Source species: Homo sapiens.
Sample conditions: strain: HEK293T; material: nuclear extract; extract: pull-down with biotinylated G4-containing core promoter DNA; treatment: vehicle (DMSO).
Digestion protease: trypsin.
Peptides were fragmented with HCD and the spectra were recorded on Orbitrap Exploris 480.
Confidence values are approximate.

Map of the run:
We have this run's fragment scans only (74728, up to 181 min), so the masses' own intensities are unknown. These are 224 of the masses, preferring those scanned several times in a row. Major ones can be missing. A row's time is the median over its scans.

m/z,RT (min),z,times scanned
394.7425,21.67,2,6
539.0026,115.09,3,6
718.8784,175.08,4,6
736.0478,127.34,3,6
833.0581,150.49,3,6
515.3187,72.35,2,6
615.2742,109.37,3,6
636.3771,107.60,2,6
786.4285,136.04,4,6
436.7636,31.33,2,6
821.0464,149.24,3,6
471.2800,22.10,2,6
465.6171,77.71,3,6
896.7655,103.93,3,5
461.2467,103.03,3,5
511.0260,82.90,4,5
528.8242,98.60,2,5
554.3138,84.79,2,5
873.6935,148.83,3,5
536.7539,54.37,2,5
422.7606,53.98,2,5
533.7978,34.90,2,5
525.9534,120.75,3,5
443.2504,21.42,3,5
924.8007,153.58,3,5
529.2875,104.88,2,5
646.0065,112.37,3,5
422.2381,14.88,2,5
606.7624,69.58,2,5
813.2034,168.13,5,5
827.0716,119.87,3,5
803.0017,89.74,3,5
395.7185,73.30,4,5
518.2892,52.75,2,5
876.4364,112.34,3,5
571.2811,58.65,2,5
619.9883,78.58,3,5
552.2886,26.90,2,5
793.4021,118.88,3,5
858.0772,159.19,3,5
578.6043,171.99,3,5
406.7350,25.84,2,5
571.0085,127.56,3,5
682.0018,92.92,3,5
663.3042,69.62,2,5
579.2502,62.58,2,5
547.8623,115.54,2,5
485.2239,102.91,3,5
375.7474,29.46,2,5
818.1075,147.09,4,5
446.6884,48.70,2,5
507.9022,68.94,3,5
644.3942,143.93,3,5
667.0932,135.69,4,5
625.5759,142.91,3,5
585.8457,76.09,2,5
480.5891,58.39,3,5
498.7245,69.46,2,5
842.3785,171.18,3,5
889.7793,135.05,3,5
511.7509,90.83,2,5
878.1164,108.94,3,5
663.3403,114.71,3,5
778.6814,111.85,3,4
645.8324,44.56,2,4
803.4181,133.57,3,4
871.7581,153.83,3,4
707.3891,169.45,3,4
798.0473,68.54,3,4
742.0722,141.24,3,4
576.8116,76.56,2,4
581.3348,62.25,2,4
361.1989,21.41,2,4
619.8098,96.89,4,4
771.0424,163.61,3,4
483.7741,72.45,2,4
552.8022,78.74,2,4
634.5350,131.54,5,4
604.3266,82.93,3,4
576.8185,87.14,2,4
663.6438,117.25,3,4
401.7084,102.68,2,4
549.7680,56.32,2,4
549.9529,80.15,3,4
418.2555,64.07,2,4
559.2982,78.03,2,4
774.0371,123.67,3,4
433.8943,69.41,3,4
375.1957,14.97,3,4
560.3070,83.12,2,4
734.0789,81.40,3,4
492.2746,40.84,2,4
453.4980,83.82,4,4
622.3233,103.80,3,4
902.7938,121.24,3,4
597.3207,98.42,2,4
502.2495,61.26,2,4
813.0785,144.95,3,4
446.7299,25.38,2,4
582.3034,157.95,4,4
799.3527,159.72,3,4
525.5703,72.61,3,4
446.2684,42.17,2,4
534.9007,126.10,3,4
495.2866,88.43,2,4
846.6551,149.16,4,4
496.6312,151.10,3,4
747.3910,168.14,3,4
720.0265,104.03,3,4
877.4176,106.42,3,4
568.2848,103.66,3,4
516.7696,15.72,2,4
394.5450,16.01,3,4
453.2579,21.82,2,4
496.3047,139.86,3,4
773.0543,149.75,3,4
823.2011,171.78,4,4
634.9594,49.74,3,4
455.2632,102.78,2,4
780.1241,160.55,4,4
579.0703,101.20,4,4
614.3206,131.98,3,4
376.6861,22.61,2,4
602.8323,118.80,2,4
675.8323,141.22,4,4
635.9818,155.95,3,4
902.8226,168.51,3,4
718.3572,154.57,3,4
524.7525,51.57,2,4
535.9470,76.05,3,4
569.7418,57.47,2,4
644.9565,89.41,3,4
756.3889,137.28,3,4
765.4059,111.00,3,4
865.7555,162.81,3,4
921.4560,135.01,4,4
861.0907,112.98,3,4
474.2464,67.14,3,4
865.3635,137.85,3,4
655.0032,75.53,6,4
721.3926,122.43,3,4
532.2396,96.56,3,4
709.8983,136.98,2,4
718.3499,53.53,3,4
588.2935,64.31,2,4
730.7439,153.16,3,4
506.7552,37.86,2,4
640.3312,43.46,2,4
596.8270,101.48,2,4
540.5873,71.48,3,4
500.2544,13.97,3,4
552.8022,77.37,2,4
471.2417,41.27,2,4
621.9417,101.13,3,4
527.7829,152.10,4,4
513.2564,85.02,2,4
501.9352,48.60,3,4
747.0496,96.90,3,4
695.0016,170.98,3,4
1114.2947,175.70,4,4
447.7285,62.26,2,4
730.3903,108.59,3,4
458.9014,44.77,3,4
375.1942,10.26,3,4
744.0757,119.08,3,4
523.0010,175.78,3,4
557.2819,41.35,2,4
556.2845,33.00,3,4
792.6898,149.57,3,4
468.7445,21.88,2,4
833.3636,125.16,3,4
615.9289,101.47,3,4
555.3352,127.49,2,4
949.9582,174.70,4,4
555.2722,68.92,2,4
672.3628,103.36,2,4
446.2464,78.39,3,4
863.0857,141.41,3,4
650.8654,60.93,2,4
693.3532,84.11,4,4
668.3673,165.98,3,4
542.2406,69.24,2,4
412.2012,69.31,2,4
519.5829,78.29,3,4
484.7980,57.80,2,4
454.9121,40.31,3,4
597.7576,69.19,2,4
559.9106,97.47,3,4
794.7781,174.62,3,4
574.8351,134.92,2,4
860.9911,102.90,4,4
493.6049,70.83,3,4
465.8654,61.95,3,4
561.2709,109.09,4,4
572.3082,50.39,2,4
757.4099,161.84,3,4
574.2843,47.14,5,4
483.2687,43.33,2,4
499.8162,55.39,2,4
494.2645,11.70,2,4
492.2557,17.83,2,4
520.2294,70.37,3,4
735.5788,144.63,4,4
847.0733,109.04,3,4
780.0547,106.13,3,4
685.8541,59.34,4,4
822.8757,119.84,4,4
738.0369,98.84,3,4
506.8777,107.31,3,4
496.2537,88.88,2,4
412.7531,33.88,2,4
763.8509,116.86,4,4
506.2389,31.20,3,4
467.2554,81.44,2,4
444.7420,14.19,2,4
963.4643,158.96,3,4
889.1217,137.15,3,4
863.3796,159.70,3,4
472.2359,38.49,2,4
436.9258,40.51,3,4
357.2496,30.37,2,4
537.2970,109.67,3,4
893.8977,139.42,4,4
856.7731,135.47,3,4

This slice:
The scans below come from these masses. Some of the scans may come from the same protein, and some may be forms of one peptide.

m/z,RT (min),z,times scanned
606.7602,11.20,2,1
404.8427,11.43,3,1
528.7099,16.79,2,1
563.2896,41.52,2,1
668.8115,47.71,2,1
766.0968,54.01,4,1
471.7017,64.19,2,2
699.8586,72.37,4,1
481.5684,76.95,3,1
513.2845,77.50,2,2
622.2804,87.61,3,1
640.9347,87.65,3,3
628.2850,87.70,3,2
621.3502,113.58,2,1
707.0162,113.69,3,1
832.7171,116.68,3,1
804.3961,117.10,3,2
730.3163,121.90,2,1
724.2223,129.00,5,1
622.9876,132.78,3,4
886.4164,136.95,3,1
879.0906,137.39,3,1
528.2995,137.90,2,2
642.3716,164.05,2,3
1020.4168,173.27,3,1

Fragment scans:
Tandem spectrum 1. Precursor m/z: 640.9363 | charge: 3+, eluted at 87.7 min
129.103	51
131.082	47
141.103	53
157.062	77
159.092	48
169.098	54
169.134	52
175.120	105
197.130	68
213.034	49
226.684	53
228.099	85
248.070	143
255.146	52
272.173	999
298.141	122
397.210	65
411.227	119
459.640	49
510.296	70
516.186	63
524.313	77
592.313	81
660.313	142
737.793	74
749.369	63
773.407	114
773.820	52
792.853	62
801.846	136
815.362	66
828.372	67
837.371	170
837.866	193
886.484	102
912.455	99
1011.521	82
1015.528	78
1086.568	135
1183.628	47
Top candidate: SC[Carbamidomethyl]AAAGTEC[Carbamidomethyl]LISGWGNTK with a potassium ion in place of a proton (+37.956 Da) (unlocalised) (40%)
Annotation: 837.866: y16^2 M+1, 837.371: y16^2, 248.070: b2, 801.846: y15^2, 828.372: y16-18^2, 749.369: y7, 792.853: y15-18^2, 129.103: y1-18, 159.092: imm. W

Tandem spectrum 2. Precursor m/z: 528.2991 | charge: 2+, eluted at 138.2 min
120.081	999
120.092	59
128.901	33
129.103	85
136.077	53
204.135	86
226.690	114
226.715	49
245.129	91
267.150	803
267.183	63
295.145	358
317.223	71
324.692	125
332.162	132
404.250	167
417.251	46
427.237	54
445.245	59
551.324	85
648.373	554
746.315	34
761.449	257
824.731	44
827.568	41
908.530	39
Top candidate: none found

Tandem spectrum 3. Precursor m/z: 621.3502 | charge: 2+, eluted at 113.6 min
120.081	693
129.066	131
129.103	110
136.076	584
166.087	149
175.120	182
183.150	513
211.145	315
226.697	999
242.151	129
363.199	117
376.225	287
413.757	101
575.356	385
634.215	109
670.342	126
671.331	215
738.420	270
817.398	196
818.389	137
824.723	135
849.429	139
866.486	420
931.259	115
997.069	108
Top candidate: KYAVLYQPLF (99%)
Annotation: 120.081: imm. F, 136.076: imm. Y, 183.150: int PL-28, 866.486: b7, 575.356: b5, 211.145: int PL, 376.225: y3, 738.420: b6, 166.087: y1, 363.199: b3

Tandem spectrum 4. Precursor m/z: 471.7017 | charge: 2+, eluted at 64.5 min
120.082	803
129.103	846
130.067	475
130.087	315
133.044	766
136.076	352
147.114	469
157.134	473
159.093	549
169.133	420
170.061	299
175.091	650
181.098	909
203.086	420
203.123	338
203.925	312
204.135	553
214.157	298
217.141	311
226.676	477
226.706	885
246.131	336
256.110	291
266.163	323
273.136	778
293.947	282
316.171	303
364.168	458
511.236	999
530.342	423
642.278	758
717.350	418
Top candidate: NWMFC[Carbamidomethyl]GK (99%)
Annotation: 511.236: y4, 129.103: y1-18, 120.082: imm. F, 273.136: a2, 133.044: imm. C(cam), 642.278: y5, 204.135: y2, 159.093: imm. W, 147.114: y1, 364.168: y3, 130.087: y1-17

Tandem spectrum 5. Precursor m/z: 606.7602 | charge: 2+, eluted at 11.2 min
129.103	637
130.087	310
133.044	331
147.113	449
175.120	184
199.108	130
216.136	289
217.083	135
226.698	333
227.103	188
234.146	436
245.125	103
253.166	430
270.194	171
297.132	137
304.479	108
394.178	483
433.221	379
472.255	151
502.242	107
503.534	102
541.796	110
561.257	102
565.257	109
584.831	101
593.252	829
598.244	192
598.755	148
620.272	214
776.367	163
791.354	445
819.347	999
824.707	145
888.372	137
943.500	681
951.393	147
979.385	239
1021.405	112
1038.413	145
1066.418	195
Top candidate: RFEC[Carbamidomethyl]PEC[Carbamidomethyl]SK (99%)
Annotation: 819.347: b6, 593.252: b4, 129.103: y1-18, 394.178: y3, 147.113: y1, 791.354: a6, 234.146: y2, 433.221: b3, 133.044: imm. C(cam), 130.087: y1-17, 216.136: y2-18, 979.385: b7, 620.272: y5, 1066.418: b8, 598.244: prec-17^2, 227.103: int PE, 1038.413: y8-18, 297.132: b4^2, 199.108: int PE-28, 565.257: a4

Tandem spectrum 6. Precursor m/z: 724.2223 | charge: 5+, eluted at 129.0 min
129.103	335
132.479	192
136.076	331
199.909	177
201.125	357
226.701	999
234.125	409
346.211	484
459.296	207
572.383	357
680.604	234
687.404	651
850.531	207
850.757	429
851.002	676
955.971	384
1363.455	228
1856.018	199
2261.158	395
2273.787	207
Top candidate: none found

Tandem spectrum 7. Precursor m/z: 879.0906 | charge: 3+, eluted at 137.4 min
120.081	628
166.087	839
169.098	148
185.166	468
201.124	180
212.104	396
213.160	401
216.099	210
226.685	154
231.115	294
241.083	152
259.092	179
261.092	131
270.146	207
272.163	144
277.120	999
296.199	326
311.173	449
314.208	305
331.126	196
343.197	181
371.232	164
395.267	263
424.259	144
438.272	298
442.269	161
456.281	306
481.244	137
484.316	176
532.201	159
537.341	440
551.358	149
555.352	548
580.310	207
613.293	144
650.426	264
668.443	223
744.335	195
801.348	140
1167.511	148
Top candidate: IVTVAAISQDSNPATPNVSTNMEEF (90%)
Annotation: 277.120: y2-18, 166.087: y1, 120.081: imm. F, 555.352: b6, 185.166: a2, 311.173: int PNV, 537.341: b6-18, 213.160: b2, 212.104: int NP, 296.199: b3-18, 314.208: b3, 650.426: b7-18, 395.267: b4-18, 668.443: b7, 216.099: int SQ, 270.146: int PAT, 580.310: int PATPNV, 331.126: int SQD, 343.197: int TVAA, 201.124: int VT, 259.092: int EE, 484.316: b5, 371.232: int VTVA, 241.083: int EE-18, 1167.511: y10, 169.098: int PA, 613.293: int PNVSTN, 272.163: int TVA, 481.244: int PATPN, 261.092: int ME

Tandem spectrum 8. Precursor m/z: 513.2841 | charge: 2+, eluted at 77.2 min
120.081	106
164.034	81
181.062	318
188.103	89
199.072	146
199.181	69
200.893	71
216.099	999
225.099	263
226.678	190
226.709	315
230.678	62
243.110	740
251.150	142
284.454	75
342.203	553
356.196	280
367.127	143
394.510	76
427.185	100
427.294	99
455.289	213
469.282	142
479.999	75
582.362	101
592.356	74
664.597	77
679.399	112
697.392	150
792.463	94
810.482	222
Top candidate: SQLSKYTAK (90%)
Annotation: 216.099: b2, 810.482: y7, 697.392: y6, 199.072: b2-17, 792.463: y7-18, 188.103: a2, 592.356: y5-18

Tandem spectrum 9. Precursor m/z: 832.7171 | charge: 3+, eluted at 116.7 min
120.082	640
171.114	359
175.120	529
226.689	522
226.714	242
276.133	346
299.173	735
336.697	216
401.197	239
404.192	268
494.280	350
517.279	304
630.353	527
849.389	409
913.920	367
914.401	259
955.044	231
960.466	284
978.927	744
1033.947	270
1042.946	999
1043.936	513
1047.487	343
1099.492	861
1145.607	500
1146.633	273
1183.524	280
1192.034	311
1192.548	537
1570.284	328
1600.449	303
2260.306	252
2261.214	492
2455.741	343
Top candidate: LGQLEEELEEEQSNSELLNDR with a sodium ion in place of a proton (+21.982 Da); the site is not settled (90%)
Annotation: 1042.946: y17^2, 1099.492: y18^2, 299.173: b3, 1192.548: b10, 175.120: y1, 630.353: y5, 849.389: y14^2, 913.920: y15^2, 171.114: b2, 1047.487: y9, 1192.034: y20^2, 517.279: y4, 960.466: y8, 1183.524: y20-17^2, 1033.947: y17-18^2, 404.192: y3

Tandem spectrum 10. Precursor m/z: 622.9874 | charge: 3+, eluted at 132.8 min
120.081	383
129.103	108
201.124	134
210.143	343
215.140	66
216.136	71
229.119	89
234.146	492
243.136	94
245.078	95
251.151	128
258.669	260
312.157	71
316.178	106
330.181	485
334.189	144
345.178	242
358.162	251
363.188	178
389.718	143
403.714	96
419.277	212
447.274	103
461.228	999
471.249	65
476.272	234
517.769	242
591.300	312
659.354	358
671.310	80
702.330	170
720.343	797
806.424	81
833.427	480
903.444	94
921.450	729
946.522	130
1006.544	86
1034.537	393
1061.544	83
Top candidate: LRFETYQ[Ammonia-loss]LIWQQMK (35%)
Annotation: 461.228: b7^2, 720.343: y5, 921.450: b7, 833.427: y6, 1034.537: b8, 120.081: imm. F, 517.769: b8^2, 946.522: y7, 129.103: y1-18, 903.444: b7-18, 1006.544: a8

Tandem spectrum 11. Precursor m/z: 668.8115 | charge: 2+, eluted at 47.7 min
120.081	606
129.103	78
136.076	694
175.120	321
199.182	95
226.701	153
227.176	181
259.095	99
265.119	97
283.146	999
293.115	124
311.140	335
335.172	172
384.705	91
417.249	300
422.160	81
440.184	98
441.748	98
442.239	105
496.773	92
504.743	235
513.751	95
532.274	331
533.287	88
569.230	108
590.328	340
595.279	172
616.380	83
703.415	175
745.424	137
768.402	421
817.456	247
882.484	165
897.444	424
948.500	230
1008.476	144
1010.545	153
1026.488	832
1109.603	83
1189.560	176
Top candidate: FYEEVHDLER (99%)
Annotation: 283.146: a2, 1026.488: y8, 136.076: imm. Y, 120.081: imm. F, 897.444: y7, 768.402: y6, 311.140: b2, 532.274: y4, 175.120: y1, 417.249: y3, 504.743: y8-18^2, 1189.560: y9, 335.172: y5^2, 595.279: y9^2, 1008.476: y8-18, 293.115: int YE, 569.230: b4, 259.095: int EE, 440.184: b3, 265.119: int YE-28, 513.751: y8^2, 384.705: y6^2, 422.160: int YEE
Another precursor seems to contribute: LLVQHEINTLR/2 at m/z 668.39, with 227.176: b2, 616.380: y5, 745.424: y6, 882.484: y7, 1010.545: y8

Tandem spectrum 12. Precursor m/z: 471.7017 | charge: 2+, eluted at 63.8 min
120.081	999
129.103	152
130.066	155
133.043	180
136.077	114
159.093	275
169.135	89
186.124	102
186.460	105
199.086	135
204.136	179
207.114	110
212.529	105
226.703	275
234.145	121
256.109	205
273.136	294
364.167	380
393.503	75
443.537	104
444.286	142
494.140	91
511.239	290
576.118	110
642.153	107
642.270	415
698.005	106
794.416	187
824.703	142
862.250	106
The same precursor as scan 4. The peaks in common include that scan's y2, y3, y4 and y5.
Top candidate: NWMFC[Carbamidomethyl]GK (95%)
Annotation: 120.081: imm. F, 642.270: y5, 364.167: y3, 273.136: a2, 511.239: y4, 159.093: imm. W, 133.043: imm. C(cam), 204.136: y2, 129.103: y1-18, 186.124: y2-18

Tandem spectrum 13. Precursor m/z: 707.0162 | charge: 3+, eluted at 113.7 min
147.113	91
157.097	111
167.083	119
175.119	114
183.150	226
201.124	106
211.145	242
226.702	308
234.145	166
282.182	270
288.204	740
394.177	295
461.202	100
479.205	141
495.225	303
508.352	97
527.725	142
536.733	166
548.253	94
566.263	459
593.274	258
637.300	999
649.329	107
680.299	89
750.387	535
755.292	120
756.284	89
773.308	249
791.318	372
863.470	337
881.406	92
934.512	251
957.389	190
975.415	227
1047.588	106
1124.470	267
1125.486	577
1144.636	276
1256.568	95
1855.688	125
Top candidate: TSGSQDSQPSPLALLAATC[Carbamidomethyl]SK (99%)
Annotation: 637.300: y6, 750.387: y7, 566.263: y5, 791.318: b8, 863.470: y8, 495.225: y4, 394.177: y3, 1144.636: y11, 282.182: int PLA, 934.512: y9, 773.308: b8-18, 211.145: int PL, 975.415: b10, 183.150: int PL-28, 957.389: b10-18, 234.145: y2, 1047.588: y10, 461.202: b5, 508.352: int PLALL, 1256.568: b13, 548.253: y5-18, 147.113: y1

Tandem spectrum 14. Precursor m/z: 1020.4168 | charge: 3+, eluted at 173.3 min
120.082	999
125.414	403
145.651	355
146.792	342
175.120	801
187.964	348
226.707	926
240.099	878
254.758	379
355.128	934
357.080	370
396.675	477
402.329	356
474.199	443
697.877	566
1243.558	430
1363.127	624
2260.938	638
Top candidate: no confident match

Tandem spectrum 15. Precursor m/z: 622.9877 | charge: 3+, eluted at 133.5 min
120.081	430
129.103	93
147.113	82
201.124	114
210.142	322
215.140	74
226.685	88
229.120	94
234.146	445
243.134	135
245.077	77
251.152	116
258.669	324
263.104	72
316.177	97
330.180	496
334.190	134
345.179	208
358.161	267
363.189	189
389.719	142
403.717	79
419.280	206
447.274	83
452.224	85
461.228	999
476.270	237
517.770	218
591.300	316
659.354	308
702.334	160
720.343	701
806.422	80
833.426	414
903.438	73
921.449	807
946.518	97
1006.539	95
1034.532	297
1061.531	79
Top candidate: LRFETYQ[Ammonia-loss]LIWQQMK (35%)
Annotation: 461.228: b7^2, 921.449: b7, 120.081: imm. F, 1034.532: b8, 517.770: b8^2, 946.518: y7, 1006.539: a8, 129.103: y1-18, 452.224: b7-18^2, 147.113: y1, 903.438: b7-18

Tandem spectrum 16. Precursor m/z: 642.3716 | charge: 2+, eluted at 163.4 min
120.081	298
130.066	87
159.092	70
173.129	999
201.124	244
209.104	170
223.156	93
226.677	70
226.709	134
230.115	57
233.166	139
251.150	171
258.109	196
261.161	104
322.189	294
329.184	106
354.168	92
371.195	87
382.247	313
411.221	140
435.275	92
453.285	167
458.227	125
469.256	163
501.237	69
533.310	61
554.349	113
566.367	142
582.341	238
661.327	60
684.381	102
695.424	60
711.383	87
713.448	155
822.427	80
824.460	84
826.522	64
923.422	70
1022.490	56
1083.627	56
Top candidate: no confident match

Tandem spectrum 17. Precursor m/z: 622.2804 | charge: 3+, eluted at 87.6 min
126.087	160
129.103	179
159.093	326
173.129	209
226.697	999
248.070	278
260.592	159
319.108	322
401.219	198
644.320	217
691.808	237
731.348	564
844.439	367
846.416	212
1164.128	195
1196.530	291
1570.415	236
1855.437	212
Top candidate: SC[Carbamidomethyl]AAAGTEC[Carbamidomethyl]LISGWGNT[Dehydrated]K (40%)
Annotation: 731.348: y7, 844.439: y8, 159.093: imm. W, 319.108: b3, 248.070: b2, 644.320: y6, 401.219: y4, 129.103: y1-18

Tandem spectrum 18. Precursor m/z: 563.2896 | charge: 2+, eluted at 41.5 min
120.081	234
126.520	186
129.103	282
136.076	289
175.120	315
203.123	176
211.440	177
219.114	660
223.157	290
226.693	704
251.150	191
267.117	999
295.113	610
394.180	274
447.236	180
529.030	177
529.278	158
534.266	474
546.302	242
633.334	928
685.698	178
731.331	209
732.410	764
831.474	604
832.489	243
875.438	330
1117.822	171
Top candidate: YMVVVSTNGR (99%)
Annotation: 267.117: a2, 633.334: y6, 732.410: y7, 295.113: b2, 831.474: y8, 534.266: y5, 175.120: y1, 136.076: imm. Y, 394.180: b3, 447.236: y4

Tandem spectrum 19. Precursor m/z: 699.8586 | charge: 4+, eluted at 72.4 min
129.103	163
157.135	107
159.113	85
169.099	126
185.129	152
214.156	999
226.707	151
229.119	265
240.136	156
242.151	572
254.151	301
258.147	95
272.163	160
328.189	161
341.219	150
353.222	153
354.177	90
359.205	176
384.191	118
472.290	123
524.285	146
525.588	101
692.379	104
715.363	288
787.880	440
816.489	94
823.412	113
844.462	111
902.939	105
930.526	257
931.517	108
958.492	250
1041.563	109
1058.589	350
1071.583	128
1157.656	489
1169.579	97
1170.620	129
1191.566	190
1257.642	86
Top candidate: LASVPAGGAVAVSAAPGSAAPAAGSAPAAAEEK plus a sodium ion in place of a proton (+21.982 Da), site not determined (40%)
Annotation: 787.880: y18^2, 254.151: b3-18, 1191.566: y13, 129.103: y1-18, 272.163: b3, 353.222: b4-18, 185.129: b2, 157.135: a2, 258.147: y2-18

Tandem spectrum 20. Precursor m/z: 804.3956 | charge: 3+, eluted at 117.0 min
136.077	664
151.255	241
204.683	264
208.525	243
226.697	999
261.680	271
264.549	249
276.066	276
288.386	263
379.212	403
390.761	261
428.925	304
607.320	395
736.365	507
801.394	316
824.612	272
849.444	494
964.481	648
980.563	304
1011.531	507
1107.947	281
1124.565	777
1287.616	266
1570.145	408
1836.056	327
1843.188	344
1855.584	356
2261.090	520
Top candidate: LAHTYQSPLLYC[Carbamidomethyl]DLEVEGFR (90%)
Annotation: 136.077: imm. Y, 964.481: y8, 736.365: y6, 1011.531: b9, 849.444: y7, 379.212: y3, 607.320: y5, 801.394: b7

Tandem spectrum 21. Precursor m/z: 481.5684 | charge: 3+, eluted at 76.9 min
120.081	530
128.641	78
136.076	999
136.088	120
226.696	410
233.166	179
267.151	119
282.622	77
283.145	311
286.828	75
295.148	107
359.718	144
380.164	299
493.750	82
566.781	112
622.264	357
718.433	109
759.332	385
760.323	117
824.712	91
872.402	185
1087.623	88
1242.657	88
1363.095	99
Top candidate: YFFLIHC[Carbamidomethyl]EGTR (90%)
Annotation: 136.076: imm. Y, 120.081: imm. F, 759.332: y6, 622.264: y5, 283.145: a2, 380.164: y6^2, 872.402: y7, 566.781: y9^2

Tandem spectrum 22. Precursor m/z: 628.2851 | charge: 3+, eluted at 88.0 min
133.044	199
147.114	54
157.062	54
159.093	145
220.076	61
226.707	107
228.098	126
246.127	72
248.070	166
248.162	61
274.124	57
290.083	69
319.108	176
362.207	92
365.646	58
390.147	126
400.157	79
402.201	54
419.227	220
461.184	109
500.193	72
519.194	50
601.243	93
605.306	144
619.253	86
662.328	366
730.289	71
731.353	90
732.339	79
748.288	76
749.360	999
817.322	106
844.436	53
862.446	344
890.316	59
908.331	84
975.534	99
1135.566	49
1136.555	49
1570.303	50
Top candidate: SC[Carbamidomethyl]AAAGTEC[Carbamidomethyl]LISGWGNTK (99%)
Annotation: 749.360: y7, 662.328: y6, 862.446: y8, 419.227: y4, 133.044: imm. C(cam), 319.108: b3, 248.070: b2, 159.093: imm. W, 605.306: y5, 390.147: b4, 461.184: b5, 975.534: y9, 601.243: b7-18, 362.207: y3, 731.353: y7-18, 619.253: b7, 908.331: b9, 732.339: y7-17, 748.288: b8, 500.193: b6-18, 246.127: int C[Carbamidomethyl]L-28, 730.289: b8-18, 290.083: int EC[Carbamidomethyl], 248.162: y2, 220.076: a2, 890.316: b9-18, 274.124: int C[Carbamidomethyl]L, 402.201: y4-17, 147.114: y1, 844.436: y8-18, 1135.566: y10

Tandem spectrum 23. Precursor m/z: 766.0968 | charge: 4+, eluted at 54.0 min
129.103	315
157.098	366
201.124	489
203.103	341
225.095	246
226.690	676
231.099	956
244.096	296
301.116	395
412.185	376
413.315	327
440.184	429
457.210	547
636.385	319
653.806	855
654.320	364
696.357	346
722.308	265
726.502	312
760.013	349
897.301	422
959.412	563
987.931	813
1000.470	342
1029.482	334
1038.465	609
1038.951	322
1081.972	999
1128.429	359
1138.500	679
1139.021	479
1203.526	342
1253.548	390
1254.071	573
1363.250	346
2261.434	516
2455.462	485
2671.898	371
Top candidate: VGGNEVTELSTGSSGHDSSLFEDKNDHDK (90%)
Annotation: 1081.972: y20^2, 987.931: y18^2, 1138.500: y21^2, 1038.465: y19^2, 959.412: y17^2, 457.210: b5, 440.184: b5-17, 301.116: int GNE, 1253.548: y23^2, 157.098: b2, 129.103: a2

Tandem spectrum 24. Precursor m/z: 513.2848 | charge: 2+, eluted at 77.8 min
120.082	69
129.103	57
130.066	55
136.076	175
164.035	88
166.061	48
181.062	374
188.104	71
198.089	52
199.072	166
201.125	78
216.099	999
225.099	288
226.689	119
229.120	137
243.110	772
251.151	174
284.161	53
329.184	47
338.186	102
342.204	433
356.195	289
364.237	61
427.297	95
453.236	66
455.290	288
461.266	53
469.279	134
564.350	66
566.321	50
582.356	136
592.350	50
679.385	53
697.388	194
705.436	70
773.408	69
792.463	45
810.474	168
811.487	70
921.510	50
Same precursor as scan 8. The peaks in common include scan 8's b2, y6 and y7.
Top candidate: SQLSKYTAK (90%)
Annotation: 216.099: b2, 697.388: y6, 136.076: imm. Y, 810.474: y7, 199.072: b2-17, 201.125: y2-17, 188.104: a2, 129.103: y1-18, 679.385: y6-18, 198.089: b2-18, 592.350: y5-18, 921.510: y8-17, 329.184: b3, 792.463: y7-18

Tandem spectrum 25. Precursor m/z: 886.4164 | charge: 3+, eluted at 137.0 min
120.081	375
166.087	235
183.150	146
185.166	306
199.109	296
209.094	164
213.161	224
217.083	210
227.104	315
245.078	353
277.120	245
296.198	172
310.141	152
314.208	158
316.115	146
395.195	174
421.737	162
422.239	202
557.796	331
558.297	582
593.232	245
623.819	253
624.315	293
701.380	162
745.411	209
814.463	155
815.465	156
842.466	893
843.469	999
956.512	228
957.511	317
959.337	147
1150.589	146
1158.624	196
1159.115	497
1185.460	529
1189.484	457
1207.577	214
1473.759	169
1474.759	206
Top candidate: IVTVAAISQDSNPATPNVSTNMEEF with a sodium ion in place of a proton (+21.982 Da); the site is not settled (40%)
Annotation: 1189.484: y10, 120.081: imm. F, 185.166: a2, 277.120: y2-18, 166.087: y1, 213.161: b2, 296.198: b3-18, 314.208: b3

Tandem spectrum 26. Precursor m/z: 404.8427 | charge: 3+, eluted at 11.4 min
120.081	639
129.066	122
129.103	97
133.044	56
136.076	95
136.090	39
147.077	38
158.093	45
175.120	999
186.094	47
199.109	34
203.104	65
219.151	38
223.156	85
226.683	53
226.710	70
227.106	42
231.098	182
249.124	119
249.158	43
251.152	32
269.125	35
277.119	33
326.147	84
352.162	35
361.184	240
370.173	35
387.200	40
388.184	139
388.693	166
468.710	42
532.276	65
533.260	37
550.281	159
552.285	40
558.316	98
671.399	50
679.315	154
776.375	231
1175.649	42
Top candidate: FEC[Carbamidomethyl]PEC[Carbamidomethyl]SKR (99%)
Annotation: 175.120: y1, 120.081: imm. F, 776.375: y6, 388.693: y6^2, 550.281: y4, 679.315: y5, 249.124: a2, 532.276: y4-18, 133.044: imm. C(cam), 158.093: y1-17, 468.710: y7^2, 227.106: int PE, 533.260: y4-17, 199.109: int PE-28, 277.119: b2

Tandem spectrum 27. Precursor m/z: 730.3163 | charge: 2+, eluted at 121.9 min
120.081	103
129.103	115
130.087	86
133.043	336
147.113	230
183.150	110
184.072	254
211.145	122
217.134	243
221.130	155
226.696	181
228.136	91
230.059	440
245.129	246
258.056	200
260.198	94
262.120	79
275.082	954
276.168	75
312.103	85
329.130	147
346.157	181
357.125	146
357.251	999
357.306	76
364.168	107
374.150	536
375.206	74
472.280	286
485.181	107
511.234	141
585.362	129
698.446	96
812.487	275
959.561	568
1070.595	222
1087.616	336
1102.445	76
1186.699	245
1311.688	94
Compared with scan 4, the neutral mass is about 517.23 Da heavier. Shared peaks include that scan's y1, y3 and y4.
Top candidate: PFIC[Carbamidomethyl]NWMFC[Carbamidomethyl]GK (85%)
Annotation: 133.043: imm. C(cam), 245.129: b2, 217.134: a2, 147.113: y1, 346.157: y3-18, 511.234: y4, 129.103: y1-18, 364.168: y3, 120.081: imm. F, 130.087: y1-17

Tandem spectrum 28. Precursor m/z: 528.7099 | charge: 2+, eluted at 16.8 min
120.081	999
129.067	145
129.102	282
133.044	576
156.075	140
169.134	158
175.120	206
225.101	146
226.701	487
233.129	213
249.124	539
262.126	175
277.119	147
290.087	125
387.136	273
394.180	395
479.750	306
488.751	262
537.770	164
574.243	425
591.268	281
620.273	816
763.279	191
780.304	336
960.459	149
Compared with scan 5, the neutral mass is about 156.10 Da lighter. Shared peaks include scan 5's y3 and y5. Moved by the same mass: that scan's b3 to 277.119 (b2 here).
Top candidate: FEC[Carbamidomethyl]PEC[Carbamidomethyl]SK (90%)
Annotation: 120.081: imm. F, 620.273: y5, 133.044: imm. C(cam), 249.124: a2, 394.180: y3, 780.304: y6, 129.102: y1-18, 387.136: int EC[Carbamidomethyl]P, 763.279: y6-17, 277.119: b2

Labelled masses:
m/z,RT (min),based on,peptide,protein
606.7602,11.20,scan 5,RFEC[Carbamidomethyl]PEC[Carbamidomethyl]SK,SP4
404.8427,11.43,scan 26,FEC[Carbamidomethyl]PEC[Carbamidomethyl]SKR,SP4
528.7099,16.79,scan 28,FEC[Carbamidomethyl]PEC[Carbamidomethyl]SK,SP4
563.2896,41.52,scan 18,YMVVVSTNGR,SSH2
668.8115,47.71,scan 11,FYEEVHDLER,NAP1L1 (or a close relative)
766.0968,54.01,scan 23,VGGNEVTELSTGSSGHDSSLFEDKNDHDK,BRD7
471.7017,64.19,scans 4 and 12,NWMFC[Carbamidomethyl]GK,SP4
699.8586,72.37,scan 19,LASVPAGGAVAVSAAPGSAAPAAGSAPAAAEEK + a sodium ion in place of a proton (+21.982 Da) (site open) (only a guess),"RPLP2, if the peptide is right"
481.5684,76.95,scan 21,YFFLIHC[Carbamidomethyl]EGTR,AGPAT4
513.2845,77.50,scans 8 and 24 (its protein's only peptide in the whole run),SQLSKYTAK,FSIP2 (rests on one peptide)
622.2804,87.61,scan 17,SC[Carbamidomethyl]AAAGTEC[Carbamidomethyl]LISGWGNT[Dehydrated]K (only a guess),"Trypsin (P00761) of Sus scrofa, a contaminant, if the peptide is right"
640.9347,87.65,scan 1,"SC[Carbamidomethyl]AAAGTEC[Carbamidomethyl]LISGWGNTK, carrying a potassium ion in place of a proton (+37.956 Da) at an undetermined site (only a guess)","Trypsin (P00761) of Sus scrofa, a contaminant, if the peptide is right"
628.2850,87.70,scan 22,SC[Carbamidomethyl]AAAGTEC[Carbamidomethyl]LISGWGNTK,"Trypsin (P00761) of Sus scrofa, a contaminant"
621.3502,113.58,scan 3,KYAVLYQPLF,NAP1L1
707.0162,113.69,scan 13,TSGSQDSQPSPLALLAATC[Carbamidomethyl]SK,SP4
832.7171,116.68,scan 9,"LGQLEEELEEEQSNSELLNDR and a sodium ion in place of a proton (+21.982 Da), position not fixed by the fragments",MYH14
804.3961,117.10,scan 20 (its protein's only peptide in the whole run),LAHTYQSPLLYC[Carbamidomethyl]DLEVEGFR,CENPM (rests on one peptide)
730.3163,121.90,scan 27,PFIC[Carbamidomethyl]NWMFC[Carbamidomethyl]GK,SP4
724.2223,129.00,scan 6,no label,-
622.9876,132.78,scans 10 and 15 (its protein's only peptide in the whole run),LRFETYQ[Ammonia-loss]LIWQQMK (only a guess),"ORC3, if the peptide is right (rests on one peptide)"
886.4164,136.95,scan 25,"IVTVAAISQDSNPATPNVSTNMEEF plus a sodium ion in place of a proton (+21.982 Da), site not determined (only a guess)","SP4, if the peptide is right"
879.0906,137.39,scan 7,IVTVAAISQDSNPATPNVSTNMEEF,SP4
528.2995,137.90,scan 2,no label,-
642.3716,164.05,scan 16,no label,-
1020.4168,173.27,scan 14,no label,-

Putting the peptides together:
- Scans 3 and 11: 2 peptides of Nucleosome assembly protein 1-like 1 (NAP1L1, P55209). These scans cover residues 95-114 of its 391 residues. 1 of the peptides could also come from a close relative.
- Scans 4, 5, 7, 12, 13, 26, 27 and 28: 7 peptides of Transcription factor Sp4 (SP4, Q02446). These scans cover residues 37-57, 676-686, 706-715 and 760-784 of its 784 residues. Scan 25 may belong here too.